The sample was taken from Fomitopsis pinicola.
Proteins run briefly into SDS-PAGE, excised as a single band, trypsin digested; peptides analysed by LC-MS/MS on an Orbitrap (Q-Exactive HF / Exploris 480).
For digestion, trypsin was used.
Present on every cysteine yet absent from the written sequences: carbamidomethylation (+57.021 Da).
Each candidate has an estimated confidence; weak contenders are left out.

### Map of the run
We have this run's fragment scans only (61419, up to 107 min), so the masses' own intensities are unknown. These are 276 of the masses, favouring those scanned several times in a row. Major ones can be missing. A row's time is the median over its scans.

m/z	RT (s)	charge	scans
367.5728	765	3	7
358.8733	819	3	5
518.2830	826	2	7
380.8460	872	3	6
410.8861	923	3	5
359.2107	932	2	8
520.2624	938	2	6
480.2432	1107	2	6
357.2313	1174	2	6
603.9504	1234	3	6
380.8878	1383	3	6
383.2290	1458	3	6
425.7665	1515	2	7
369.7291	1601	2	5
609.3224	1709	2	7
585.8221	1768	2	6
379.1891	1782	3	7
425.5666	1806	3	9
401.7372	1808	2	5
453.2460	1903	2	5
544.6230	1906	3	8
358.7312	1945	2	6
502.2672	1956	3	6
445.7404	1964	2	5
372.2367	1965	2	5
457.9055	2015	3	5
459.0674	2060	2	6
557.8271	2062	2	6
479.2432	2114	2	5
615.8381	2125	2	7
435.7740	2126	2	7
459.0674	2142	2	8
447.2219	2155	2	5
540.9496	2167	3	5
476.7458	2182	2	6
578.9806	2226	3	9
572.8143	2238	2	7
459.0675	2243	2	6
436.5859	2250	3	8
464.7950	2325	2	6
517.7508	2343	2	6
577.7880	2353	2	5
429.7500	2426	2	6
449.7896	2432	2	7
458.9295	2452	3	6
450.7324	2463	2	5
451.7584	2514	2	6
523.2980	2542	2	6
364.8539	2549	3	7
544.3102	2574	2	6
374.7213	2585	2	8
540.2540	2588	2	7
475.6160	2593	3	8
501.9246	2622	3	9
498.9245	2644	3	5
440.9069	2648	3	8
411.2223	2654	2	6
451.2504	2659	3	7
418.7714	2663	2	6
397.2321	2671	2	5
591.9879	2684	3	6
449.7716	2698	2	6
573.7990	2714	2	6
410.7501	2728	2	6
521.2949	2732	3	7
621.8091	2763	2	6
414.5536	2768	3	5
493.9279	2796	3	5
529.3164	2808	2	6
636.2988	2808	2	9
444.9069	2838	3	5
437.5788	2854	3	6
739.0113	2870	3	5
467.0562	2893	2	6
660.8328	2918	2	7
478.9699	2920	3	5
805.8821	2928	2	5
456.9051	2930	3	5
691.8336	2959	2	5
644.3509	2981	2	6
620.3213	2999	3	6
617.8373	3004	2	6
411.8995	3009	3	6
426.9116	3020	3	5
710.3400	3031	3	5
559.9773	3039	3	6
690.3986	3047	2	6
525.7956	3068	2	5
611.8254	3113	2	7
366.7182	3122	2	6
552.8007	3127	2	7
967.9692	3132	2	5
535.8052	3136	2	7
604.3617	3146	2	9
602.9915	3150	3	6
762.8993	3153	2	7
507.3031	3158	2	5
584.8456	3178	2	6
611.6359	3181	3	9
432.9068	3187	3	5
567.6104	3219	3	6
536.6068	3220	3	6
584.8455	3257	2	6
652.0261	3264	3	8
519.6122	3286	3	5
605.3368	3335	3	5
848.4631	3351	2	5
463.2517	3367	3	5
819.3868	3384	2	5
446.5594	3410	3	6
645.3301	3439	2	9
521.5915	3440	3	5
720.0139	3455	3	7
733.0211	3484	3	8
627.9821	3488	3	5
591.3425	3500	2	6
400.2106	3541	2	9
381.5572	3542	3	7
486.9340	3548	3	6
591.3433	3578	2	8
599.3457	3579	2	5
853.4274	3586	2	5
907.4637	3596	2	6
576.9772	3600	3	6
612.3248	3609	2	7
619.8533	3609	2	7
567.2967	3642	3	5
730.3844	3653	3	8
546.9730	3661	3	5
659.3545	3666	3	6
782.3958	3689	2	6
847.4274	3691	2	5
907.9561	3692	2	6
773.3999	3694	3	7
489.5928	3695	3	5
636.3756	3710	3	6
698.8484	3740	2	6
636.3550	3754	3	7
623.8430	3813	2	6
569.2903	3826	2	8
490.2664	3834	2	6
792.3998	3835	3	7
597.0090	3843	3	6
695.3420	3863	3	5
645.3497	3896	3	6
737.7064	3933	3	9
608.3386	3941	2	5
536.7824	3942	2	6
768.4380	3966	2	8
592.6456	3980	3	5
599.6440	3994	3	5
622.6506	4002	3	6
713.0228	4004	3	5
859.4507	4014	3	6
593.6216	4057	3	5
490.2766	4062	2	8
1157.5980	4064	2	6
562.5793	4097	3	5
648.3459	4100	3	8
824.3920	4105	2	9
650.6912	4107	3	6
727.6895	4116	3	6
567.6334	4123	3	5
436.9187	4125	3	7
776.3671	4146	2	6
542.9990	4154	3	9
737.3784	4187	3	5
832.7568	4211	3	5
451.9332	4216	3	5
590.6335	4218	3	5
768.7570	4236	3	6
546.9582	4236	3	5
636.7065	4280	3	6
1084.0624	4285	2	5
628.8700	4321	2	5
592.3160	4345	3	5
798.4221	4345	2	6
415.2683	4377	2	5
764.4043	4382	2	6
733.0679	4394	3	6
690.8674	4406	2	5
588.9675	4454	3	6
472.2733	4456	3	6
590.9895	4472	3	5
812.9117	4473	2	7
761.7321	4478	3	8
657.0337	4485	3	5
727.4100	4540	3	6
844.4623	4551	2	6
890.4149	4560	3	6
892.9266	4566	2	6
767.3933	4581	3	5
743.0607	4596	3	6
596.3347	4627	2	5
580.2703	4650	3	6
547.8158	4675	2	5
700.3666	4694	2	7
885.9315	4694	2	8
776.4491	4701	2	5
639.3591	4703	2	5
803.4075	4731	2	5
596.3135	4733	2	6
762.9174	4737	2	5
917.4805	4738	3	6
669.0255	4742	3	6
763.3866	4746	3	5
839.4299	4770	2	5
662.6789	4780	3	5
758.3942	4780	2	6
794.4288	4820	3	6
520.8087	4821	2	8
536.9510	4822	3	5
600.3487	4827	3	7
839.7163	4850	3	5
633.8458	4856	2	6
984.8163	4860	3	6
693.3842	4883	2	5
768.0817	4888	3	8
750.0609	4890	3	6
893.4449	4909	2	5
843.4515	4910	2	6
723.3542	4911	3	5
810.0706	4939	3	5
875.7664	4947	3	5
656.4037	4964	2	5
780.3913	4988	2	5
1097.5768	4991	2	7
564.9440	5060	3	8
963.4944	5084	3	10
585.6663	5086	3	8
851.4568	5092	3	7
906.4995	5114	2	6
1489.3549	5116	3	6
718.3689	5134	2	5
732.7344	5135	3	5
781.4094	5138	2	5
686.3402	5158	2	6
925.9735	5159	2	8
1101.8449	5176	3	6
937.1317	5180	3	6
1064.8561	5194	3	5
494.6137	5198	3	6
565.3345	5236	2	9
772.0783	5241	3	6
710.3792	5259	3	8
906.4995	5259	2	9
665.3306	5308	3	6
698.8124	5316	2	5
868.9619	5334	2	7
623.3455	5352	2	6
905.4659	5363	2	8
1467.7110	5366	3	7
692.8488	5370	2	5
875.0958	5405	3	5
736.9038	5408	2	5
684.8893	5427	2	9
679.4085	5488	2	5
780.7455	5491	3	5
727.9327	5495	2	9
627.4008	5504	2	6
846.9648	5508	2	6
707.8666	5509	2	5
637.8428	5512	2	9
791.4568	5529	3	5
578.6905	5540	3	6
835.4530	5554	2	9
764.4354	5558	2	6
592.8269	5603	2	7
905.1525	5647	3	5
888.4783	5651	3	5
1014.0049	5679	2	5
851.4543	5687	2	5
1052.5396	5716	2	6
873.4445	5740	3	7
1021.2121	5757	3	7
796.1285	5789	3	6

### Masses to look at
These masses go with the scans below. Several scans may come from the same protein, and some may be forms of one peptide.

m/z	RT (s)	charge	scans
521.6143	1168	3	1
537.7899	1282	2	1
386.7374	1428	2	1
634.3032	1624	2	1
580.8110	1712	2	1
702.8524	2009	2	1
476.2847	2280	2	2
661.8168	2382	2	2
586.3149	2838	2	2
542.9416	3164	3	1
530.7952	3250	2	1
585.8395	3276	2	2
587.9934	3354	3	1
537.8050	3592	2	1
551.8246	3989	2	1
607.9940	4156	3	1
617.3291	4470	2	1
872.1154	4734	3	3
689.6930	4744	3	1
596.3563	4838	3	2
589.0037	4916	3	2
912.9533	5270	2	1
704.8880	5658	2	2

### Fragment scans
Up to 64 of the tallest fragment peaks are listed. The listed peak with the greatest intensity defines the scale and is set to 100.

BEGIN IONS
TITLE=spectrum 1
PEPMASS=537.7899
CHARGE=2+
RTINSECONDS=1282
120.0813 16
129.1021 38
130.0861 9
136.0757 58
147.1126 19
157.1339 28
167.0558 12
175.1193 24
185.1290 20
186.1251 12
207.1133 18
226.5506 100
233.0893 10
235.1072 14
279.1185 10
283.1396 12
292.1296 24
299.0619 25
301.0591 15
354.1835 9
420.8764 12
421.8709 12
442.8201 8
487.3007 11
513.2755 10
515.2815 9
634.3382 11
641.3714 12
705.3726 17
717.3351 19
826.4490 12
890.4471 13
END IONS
Candidate peptides:
  LAANAM[Oxidation]LAQR [0.99]
Protein: UDP-glucose 6-dehydrogenase (FOMPIDRAFT_79828, S8DQE8, Fomitopsis schrenkii)
Fragment annotation:
mz,ion
157.1339,a2
175.1193,y1
185.1290,b2
705.3726,y6
890.4471,y8
641.3714,y6-CH4SO
487.3007,y4
634.3382,y5

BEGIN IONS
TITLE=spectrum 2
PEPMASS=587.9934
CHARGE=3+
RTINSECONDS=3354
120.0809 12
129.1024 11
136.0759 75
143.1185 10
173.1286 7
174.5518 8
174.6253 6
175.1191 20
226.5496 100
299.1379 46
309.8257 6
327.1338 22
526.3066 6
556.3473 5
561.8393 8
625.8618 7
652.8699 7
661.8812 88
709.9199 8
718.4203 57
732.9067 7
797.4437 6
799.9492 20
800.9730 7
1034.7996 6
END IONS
Candidate peptides:
  YYLPSRLETLTIHR [0.90]
Protein: Polyketide synthase (FOMPIDRAFT_55309, S8DP68, Fomitopsis schrenkii)
Fragment annotation:
mz,ion
661.8812,y11^2+
136.0759,immonium Y
718.4203,y12^2+
299.1379,a2
327.1338,b2
799.9492,y13^2+
175.1191,y1
709.9199,y12-NH3^2+
652.8699,y11-H2O^2+
526.3066,y4

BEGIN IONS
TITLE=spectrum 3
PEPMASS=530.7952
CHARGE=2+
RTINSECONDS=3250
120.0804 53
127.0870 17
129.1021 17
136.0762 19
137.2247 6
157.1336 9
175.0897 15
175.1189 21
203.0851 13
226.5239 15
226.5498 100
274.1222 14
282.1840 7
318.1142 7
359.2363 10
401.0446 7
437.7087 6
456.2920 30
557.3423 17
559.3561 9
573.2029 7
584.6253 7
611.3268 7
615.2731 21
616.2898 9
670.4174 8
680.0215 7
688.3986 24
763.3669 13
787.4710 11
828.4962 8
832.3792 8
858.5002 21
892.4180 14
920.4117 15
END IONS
Candidate peptides:
  AMAVELSIAR [0.99]
Protein: Polyketide synthase (FOMPIDRAFT_55309, S8DP68, Fomitopsis schrenkii)
Fragment annotation:
mz,ion
688.3986,y6
175.1189,y1
858.5002,y8
175.0897,a2
274.1222,b3
203.0851,b2
787.4710,y7
359.2363,y3
559.3561,y5
Apparently also in the isolation window: RAEEEFSALTPLAR (3+), giving y4 456.2920, y5 557.3423, b5 615.2731, y8 828.4962, b8 920.4117

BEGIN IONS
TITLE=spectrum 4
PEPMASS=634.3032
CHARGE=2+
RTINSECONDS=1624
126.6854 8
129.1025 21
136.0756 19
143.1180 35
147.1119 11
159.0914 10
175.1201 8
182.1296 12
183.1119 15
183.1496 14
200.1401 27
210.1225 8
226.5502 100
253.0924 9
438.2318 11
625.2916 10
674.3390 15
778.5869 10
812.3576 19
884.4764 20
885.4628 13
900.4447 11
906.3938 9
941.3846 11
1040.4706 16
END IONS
Candidate peptides:
  QVVEMNEYQK [0.99]
Protein: UDP-glucose 6-dehydrogenase (FOMPIDRAFT_79828, S8DQE8, Fomitopsis schrenkii)
Fragment annotation:
mz,ion
200.1401,a2
129.1025,y1-H2O
812.3576,y6
136.0756,immonium Y
1040.4706,y8
438.2318,y3
147.1119,y1
625.2916,parent-H2O^2+
210.1225,b2-H2O

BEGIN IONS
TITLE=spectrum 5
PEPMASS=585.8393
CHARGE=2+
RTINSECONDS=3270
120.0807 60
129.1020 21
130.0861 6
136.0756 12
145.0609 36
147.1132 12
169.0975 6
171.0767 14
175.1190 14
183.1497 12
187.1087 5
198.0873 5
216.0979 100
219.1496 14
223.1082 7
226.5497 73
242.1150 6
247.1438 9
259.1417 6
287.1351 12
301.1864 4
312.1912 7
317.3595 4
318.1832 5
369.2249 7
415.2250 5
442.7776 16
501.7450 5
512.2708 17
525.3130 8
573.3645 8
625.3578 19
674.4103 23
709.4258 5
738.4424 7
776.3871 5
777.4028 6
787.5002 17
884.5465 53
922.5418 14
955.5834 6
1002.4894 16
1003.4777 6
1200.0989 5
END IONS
Candidate peptides:
  SGAAPLTAELIK [0.99]
Protein: Acetyl-CoA synthetase-like protein (FOMPIDRAFT_1024545, S8FAR9, Fomitopsis schrenkii)
Fragment annotation:
mz,ion
216.0979,b3
884.5465,y8
145.0609,b2
674.4103,y6
129.1020,y1-H2O
625.3578,int(PLTAEL)
512.2708,int(PLTAE)
787.5002,y7
442.7776,y8^2+
287.1351,b4
147.1132,y1
573.3645,y5
312.1912,int(PLT)
955.5834,y9
259.1417,a4
169.0975,int(AP)
130.0861,y1-NH3
198.0873,b3-H2O

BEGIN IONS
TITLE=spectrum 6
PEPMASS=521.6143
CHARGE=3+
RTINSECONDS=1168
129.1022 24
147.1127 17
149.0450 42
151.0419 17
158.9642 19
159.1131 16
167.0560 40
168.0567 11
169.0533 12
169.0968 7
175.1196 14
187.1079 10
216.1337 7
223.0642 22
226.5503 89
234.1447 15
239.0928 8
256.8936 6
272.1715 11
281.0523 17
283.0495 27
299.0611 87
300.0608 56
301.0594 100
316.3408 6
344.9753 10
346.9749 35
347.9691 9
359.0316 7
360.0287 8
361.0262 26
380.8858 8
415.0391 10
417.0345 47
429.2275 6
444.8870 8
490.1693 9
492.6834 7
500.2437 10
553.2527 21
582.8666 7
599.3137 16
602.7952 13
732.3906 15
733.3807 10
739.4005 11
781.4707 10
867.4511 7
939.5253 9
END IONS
Candidate peptides:
  VSAQTHSGLADHVIK [0.90]
Protein: Polyketide synthase (FOMPIDRAFT_55309, S8DP68, Fomitopsis schrenkii)
Fragment annotation:
mz,ion
129.1022,y1-H2O
147.1127,y1
159.1131,a2
732.3906,y14^2+
602.7952,b12^2+
187.1079,b2
939.5253,y9
169.0968,b2-H2O

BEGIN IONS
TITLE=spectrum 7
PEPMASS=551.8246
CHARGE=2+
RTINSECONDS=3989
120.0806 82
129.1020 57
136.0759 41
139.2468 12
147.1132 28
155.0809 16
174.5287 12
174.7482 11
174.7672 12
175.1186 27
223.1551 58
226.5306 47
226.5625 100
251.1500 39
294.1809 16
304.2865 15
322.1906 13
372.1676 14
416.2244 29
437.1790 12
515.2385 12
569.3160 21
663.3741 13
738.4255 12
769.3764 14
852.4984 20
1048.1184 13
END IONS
Candidate peptides:
  HIAVLGFAFK [0.99]
Protein: UDP-glucose 6-dehydrogenase (FOMPIDRAFT_79828, S8DQE8, Fomitopsis schrenkii)
Fragment annotation:
mz,ion
120.0806,immonium F
223.1551,a2
129.1020,y1-H2O
251.1500,b2
147.1132,y1
569.3160,y5
852.4984,y8
294.1809,y2
322.1906,b3
738.4255,b7

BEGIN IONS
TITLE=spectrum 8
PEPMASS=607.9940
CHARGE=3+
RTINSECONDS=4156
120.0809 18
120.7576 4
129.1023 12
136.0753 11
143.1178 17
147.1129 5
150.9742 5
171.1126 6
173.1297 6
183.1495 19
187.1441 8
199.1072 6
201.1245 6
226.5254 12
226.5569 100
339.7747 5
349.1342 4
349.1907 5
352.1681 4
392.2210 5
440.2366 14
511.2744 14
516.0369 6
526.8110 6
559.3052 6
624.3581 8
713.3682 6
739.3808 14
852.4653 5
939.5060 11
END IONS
Candidate peptides:
  GLPLCTIQSIDLAAHGR [0.90]
Protein: Polyketide synthase (FOMPIDRAFT_55309, S8DP68, Fomitopsis schrenkii)
Fragment annotation:
mz,ion
143.1178,a2
739.3808,y7
511.2744,y5
440.2366,y4
939.5060,y9
624.3581,y6
713.3682,int(PLCTIQ)
171.1126,b2
852.4653,y8

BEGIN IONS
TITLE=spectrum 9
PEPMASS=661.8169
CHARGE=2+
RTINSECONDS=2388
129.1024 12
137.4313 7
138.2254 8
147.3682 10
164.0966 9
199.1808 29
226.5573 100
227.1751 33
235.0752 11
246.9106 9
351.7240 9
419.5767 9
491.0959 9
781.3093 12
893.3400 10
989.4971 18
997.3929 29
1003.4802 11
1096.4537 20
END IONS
Candidate peptides:
  ILVTDSDTDMGR [0.90]
Protein: Polyketide synthase (FOMPIDRAFT_55309, S8DP68, Fomitopsis schrenkii)
Fragment annotation:
mz,ion
227.1751,b2
997.3929,y9
199.1808,a2
1096.4537,y10
781.3093,y7

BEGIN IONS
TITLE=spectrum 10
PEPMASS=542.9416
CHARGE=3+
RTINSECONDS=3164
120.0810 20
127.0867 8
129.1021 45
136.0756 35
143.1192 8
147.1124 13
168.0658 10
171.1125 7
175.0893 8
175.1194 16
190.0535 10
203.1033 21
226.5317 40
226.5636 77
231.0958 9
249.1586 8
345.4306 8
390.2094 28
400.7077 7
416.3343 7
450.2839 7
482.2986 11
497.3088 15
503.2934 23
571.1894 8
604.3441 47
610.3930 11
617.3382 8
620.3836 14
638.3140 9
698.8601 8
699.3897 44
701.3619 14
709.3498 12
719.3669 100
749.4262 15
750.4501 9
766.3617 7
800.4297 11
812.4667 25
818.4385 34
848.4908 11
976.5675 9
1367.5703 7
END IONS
Candidate peptides:
  TEYEQQVEAVFRK [0.99]
Protein: Polyketide synthase (FOMPIDRAFT_55309, S8DP68, Fomitopsis schrenkii)
Fragment annotation:
mz,ion
129.1021,y1-H2O
136.0756,immonium Y
203.1033,a2
120.0810,immonium F
749.4262,y6
620.3836,y5
147.1124,y1
848.4908,y7
976.5675,y8
231.0958,b2
698.8601,y11^2+
617.3382,y10^2+
450.2839,y3

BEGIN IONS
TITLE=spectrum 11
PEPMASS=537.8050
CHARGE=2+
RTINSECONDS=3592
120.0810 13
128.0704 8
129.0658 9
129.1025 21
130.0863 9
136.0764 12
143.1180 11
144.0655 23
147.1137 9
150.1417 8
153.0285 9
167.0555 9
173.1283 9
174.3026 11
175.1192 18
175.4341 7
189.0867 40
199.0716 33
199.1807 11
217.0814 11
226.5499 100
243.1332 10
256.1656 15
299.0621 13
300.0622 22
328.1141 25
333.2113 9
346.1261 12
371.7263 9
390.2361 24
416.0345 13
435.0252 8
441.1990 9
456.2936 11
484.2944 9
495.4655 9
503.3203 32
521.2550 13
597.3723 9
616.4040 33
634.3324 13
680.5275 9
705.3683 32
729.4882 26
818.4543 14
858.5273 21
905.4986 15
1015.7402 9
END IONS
Candidate peptides:
  DTELLIGSVK [0.99]
Protein: Polyketide synthase (FOMPIDRAFT_55309, S8DP68, Fomitopsis schrenkii)
Fragment annotation:
mz,ion
189.0867,a2
616.4040,y6
199.0716,b2-H2O
503.3203,y5
729.4882,y7
328.1141,b3-H2O
390.2361,y4
858.5273,y8
129.1025,y1-H2O
346.1261,b3
217.0814,b2
333.2113,y3
130.0863,y1-NH3
441.1990,b4-H2O
147.1137,y1

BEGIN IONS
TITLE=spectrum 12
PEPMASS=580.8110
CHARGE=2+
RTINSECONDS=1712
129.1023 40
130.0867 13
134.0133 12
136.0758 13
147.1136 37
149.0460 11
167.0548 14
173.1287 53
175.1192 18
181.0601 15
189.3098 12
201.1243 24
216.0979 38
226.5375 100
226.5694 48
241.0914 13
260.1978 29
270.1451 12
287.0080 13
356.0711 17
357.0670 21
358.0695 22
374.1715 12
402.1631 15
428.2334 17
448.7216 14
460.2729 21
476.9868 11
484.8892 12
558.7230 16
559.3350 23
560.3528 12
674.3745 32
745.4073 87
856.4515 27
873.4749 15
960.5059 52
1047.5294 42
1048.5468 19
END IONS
Candidate peptides:
  LSSQADVAEIK [0.99]
Protein: Polyketide synthase (FOMPIDRAFT_55309, S8DP68, Fomitopsis schrenkii)
Fragment annotation:
mz,ion
745.4073,y7
173.1287,a2
960.5059,y9
1047.5294,y10
129.1023,y1-H2O
216.0979,int(SQ)
147.1136,y1
674.3745,y6
260.1978,y2
856.4515,y8-NH3
201.1243,b2
559.3350,y5
460.2729,y4
428.2334,y8-H2O^2+
873.4749,y8
402.1631,int(SQAD)
130.0867,y1-NH3
374.1715,int(SSQA)
270.1451,b3-H2O

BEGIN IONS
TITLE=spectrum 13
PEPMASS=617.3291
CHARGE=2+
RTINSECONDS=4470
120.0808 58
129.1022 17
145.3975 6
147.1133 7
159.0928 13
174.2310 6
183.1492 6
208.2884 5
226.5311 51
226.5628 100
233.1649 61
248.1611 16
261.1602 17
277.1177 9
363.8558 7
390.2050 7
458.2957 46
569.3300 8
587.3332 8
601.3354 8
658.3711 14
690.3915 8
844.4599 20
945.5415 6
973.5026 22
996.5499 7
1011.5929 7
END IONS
Candidate peptides:
  LFEWAEPITK [0.99]
Protein: Polyketide synthase (FOMPIDRAFT_55309, S8DP68, Fomitopsis schrenkii)
Fragment annotation:
mz,ion
233.1649,a2
120.0808,immonium F
458.2957,y4
973.5026,y8
844.4599,y7
261.1602,b2
129.1022,y1-H2O
248.1611,y2
658.3711,y6
159.0928,immonium W
277.1177,int(FE)
569.3300,y5-H2O
147.1133,y1
390.2050,b3

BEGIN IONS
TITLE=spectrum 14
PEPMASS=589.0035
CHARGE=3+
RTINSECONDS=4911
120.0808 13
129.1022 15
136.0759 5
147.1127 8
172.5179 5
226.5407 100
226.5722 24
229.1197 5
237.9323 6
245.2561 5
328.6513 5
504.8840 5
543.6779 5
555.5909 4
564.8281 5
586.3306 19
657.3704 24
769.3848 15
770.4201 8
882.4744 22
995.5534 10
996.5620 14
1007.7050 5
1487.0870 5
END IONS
Candidate peptides:
  ERADSPLLLIAGGLSPR [0.90]
Protein: Polyketide synthase (FOMPIDRAFT_55309, S8DP68, Fomitopsis schrenkii)
Fragment annotation:
mz,ion
657.3704,y7
882.4744,b8
586.3306,y6
769.3848,b7
995.5534,b9
328.6513,b6^2+

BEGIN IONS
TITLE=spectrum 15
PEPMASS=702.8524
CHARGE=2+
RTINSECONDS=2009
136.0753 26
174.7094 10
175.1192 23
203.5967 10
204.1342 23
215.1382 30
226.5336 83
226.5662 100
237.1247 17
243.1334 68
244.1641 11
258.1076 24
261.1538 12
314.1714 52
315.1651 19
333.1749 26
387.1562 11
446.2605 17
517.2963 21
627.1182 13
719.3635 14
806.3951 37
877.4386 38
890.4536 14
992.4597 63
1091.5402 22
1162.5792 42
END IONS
Candidate peptides:
  IEAVDASSVEQTR [0.99]
Protein: Polyketide synthase (FOMPIDRAFT_55309, S8DP68, Fomitopsis schrenkii)
Fragment annotation:
mz,ion
243.1334,b2
992.4597,y9
314.1714,b3
1162.5792,y11
877.4386,y8
806.3951,y7
215.1382,a2
258.1076,int(EQ)
175.1192,y1
1091.5402,y10
719.3635,y6

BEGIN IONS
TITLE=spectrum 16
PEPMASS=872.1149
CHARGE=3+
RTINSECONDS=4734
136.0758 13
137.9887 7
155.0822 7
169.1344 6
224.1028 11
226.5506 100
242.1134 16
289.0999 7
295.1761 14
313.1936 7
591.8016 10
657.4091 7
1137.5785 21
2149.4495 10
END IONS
Candidate peptides:
  GPSVPVDTACSSTLYATHLAVQALR [0.60]
Protein: Polyketide synthase (FOMPIDRAFT_55309, S8DP68, Fomitopsis schrenkii), if the peptide is right
Fragment annotation:
mz,ion
1137.5785,y21^2+
242.1134,b3
136.0758,immonium Y
224.1028,b3-H2O
155.0822,b2
657.4091,y6

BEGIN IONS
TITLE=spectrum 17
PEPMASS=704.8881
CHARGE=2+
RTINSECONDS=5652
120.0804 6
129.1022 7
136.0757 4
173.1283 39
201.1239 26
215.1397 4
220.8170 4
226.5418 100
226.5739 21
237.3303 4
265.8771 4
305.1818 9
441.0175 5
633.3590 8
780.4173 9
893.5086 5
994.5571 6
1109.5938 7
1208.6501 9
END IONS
Candidate peptides:
  TVVDTLFNTITGK [0.99]
Protein: UDP-glucose 6-dehydrogenase (FOMPIDRAFT_79828, S8DQE8, Fomitopsis schrenkii)
Fragment annotation:
mz,ion
173.1283,a2
201.1239,b2
780.4173,y7
1208.6501,y11
305.1818,y3
633.3590,y6
129.1022,y1-H2O
1109.5938,y10
994.5571,y9
120.0804,immonium F
893.5086,y8
215.1397,int(TL)

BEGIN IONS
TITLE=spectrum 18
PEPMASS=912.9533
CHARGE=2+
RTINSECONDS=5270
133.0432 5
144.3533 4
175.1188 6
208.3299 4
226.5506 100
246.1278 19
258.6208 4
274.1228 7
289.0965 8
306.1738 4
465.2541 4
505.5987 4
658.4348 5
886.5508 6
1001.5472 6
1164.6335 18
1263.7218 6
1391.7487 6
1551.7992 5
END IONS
Candidate peptides:
  CICQVYDN[Deamidated]LGLTVLR [0.95]
Protein: Polyketide synthase (FOMPIDRAFT_55309, S8DP68, Fomitopsis schrenkii)
Fragment annotation:
mz,ion
246.1278,a2
1164.6335,y10
274.1228,b2
175.1188,y1
1391.7487,y12
1001.5472,y9
886.5508,y8
658.4348,y6
1551.7992,y13
133.0432,a1

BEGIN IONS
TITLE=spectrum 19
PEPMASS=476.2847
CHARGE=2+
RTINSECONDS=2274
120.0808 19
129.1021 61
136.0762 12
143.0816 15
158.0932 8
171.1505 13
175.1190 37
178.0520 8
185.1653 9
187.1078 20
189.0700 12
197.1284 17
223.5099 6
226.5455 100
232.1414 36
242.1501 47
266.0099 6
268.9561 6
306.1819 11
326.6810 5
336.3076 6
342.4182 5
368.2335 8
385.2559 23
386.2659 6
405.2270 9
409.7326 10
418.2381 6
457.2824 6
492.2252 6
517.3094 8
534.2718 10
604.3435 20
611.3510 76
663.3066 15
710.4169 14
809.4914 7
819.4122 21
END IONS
Candidate peptides:
  AAVVPEPLR [0.99]
Protein: Polyketide synthase (FOMPIDRAFT_55309, S8DP68, Fomitopsis schrenkii)
Fragment annotation:
mz,ion
611.3510,y5
242.1501,b3
175.1190,y1
385.2559,y3
143.0816,b2
710.4169,y6
306.1819,y5^2+
368.2335,y3-NH3
158.0932,y1-NH3
809.4914,y7

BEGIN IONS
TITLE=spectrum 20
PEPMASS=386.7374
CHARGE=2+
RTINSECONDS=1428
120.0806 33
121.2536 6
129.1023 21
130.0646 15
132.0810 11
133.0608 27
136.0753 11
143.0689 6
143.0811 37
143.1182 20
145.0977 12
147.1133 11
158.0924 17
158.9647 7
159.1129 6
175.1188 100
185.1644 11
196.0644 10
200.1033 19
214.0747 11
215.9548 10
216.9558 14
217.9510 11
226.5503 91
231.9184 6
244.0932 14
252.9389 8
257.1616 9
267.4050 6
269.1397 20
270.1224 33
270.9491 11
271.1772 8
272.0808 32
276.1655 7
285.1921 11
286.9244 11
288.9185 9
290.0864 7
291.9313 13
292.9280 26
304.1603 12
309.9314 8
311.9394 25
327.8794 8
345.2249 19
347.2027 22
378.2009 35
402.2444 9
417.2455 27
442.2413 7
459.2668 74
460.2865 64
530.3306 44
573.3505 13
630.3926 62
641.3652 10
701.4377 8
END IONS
Candidate peptides:
  AAGILATR [0.99]
Protein: Polyketide synthase (FOMPIDRAFT_55309, S8DP68, Fomitopsis schrenkii)
Fragment annotation:
mz,ion
175.1188,y1
460.2865,y4
630.3926,y6
143.0811,b2
347.2027,y3
200.1033,b3
158.0924,y1-NH3
276.1655,y2

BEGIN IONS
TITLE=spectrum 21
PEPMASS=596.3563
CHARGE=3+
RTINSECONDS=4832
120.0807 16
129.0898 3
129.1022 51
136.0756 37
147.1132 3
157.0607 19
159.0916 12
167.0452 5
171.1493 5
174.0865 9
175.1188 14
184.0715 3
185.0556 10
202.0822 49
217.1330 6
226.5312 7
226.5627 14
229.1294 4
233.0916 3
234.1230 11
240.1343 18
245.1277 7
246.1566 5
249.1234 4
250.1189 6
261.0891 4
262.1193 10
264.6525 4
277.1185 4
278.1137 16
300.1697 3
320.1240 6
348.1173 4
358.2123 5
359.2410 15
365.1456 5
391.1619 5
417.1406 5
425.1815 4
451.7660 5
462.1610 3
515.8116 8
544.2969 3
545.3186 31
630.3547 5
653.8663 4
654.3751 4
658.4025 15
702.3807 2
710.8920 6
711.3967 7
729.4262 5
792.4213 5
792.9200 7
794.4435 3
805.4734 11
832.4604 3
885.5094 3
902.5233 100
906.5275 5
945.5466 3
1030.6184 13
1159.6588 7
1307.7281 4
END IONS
Candidate peptides:
  AIIVHPSNLLVALEAAR [0.90]
Protein: Acetyl-CoA synthetase-like protein (FOMPIDRAFT_1024545, S8FAR9, Fomitopsis schrenkii)
Fragment annotation:
mz,ion
175.1188,y1
246.1566,y2
729.4262,y7
630.3547,y6
229.1294,y2-NH3
832.4604,b8
300.1697,y3-NH3
945.5466,b9

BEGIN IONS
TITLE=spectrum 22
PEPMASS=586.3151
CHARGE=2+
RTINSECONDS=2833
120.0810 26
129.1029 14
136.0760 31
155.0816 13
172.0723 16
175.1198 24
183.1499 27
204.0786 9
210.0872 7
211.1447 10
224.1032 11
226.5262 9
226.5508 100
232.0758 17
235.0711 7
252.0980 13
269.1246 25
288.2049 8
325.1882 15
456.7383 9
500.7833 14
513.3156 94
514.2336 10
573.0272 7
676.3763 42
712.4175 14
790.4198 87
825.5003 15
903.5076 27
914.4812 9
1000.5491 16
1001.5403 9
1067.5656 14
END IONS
Candidate peptides:
  NGPLNYPQLR [0.85]
  NGPLNYPQIR [0.15]
These differ only by I and L, which have the same mass.
Protein: Polyketide synthase (FOMPIDRAFT_55309, S8DP68, Fomitopsis schrenkii)
Fragment annotation, assuming the first:
mz,ion
513.3156,y4
790.4198,y6
676.3763,y5
136.0760,immonium Y
903.5076,y7
183.1499,int(PL-CO)
269.1246,b3
175.1198,y1
1000.5491,y8
172.0723,b2
325.1882,int(PLN)
500.7833,y8^2+
155.0816,int(GP)
252.0980,b3-NH3
211.1447,int(PL)
288.2049,y2

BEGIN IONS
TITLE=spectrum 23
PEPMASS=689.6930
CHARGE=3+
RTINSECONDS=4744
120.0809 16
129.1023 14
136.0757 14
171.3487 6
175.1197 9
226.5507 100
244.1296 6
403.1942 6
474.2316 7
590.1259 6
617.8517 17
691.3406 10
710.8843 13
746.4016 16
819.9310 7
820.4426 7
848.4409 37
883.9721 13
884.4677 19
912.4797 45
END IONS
Candidate peptides:
  SGVGAGFAADLNYVELATRR [0.90]
Protein: UDP-glucose 6-dehydrogenase (FOMPIDRAFT_79828, S8DQE8, Fomitopsis schrenkii)
Fragment annotation:
mz,ion
912.4797,y17^2+
848.4409,y15^2+
884.4677,y16^2+ isotope
617.8517,y10^2+
746.4016,y13^2+
120.0809,immonium F
136.0757,immonium Y
710.8843,y12^2+
883.9721,y16^2+
175.1197,y1
819.9310,y14^2+
244.1296,b3

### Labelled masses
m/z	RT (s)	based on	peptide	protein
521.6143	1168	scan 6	VSAQTHSGLADHVIK	Polyketide synthase (S8DP68)
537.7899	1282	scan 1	LAANAM[Oxidation]LAQR	UDP-glucose 6-dehydrogenase (S8DQE8)
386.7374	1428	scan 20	AAGILATR	Polyketide synthase (S8DP68)
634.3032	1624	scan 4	QVVEMNEYQK	UDP-glucose 6-dehydrogenase (S8DQE8)
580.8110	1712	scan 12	LSSQADVAEIK	Polyketide synthase (S8DP68)
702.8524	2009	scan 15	IEAVDASSVEQTR	Polyketide synthase (S8DP68)
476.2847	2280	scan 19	AAVVPEPLR	Polyketide synthase (S8DP68)
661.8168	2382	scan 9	ILVTDSDTDMGR	Polyketide synthase (S8DP68)
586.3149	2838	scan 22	NGPLNYPQLR	Polyketide synthase (S8DP68)
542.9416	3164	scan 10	TEYEQQVEAVFRK	Polyketide synthase (S8DP68)
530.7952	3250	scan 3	AMAVELSIAR	Polyketide synthase (S8DP68)
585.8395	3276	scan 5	SGAAPLTAELIK	Acetyl-CoA synthetase-like protein (S8FAR9)
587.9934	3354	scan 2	YYLPSRLETLTIHR	Polyketide synthase (S8DP68)
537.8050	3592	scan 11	DTELLIGSVK	Polyketide synthase (S8DP68)
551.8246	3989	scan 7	HIAVLGFAFK	UDP-glucose 6-dehydrogenase (S8DQE8)
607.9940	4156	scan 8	GLPLCTIQSIDLAAHGR	Polyketide synthase (S8DP68)
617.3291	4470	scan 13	LFEWAEPITK	Polyketide synthase (S8DP68)
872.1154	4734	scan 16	GPSVPVDTACSSTLYATHLAVQALR (uncertain)	Polyketide synthase (S8DP68), if the peptide is right
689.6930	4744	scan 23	SGVGAGFAADLNYVELATRR	UDP-glucose 6-dehydrogenase (S8DQE8)
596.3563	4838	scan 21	AIIVHPSNLLVALEAAR	Acetyl-CoA synthetase-like protein (S8FAR9)
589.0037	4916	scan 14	ERADSPLLLIAGGLSPR	Polyketide synthase (S8DP68)
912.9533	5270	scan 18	CICQVYDN[Deamidated]LGLTVLR	Polyketide synthase (S8DP68)
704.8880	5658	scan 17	TVVDTLFNTITGK	UDP-glucose 6-dehydrogenase (S8DQE8)

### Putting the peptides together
- Scans 1, 4, 7, 17 and 23: 5 peptides of UDP-glucose 6-dehydrogenase (FOMPIDRAFT_79828, S8DQE8, Fomitopsis schrenkii). These scans cover residues 100-119, 225-234, 306-315 and 321-343 of its 471 residues.
- Scans 2, 3, 6, 8, 9, 10, 11, 12, 13, 14, 15, 18, 19, 20 and 22: 15 peptides of Polyketide synthase (FOMPIDRAFT_55309, S8DP68, Fomitopsis schrenkii). These scans cover residues 321-330, 379-387, 430-446, 621-630, 699-706, 723-735, 886-910, 1091-1104, 1125-1141, 1403-1440, 1476-1485 and 1609-1621 of its 1896 residues. Scan 16 may belong here too.
- Scans 5 and 21: 2 peptides of Acetyl-CoA synthetase-like protein (FOMPIDRAFT_1024545, S8FAR9, Fomitopsis schrenkii). These scans cover residues 110-126 and 304-315 of its 559 residues.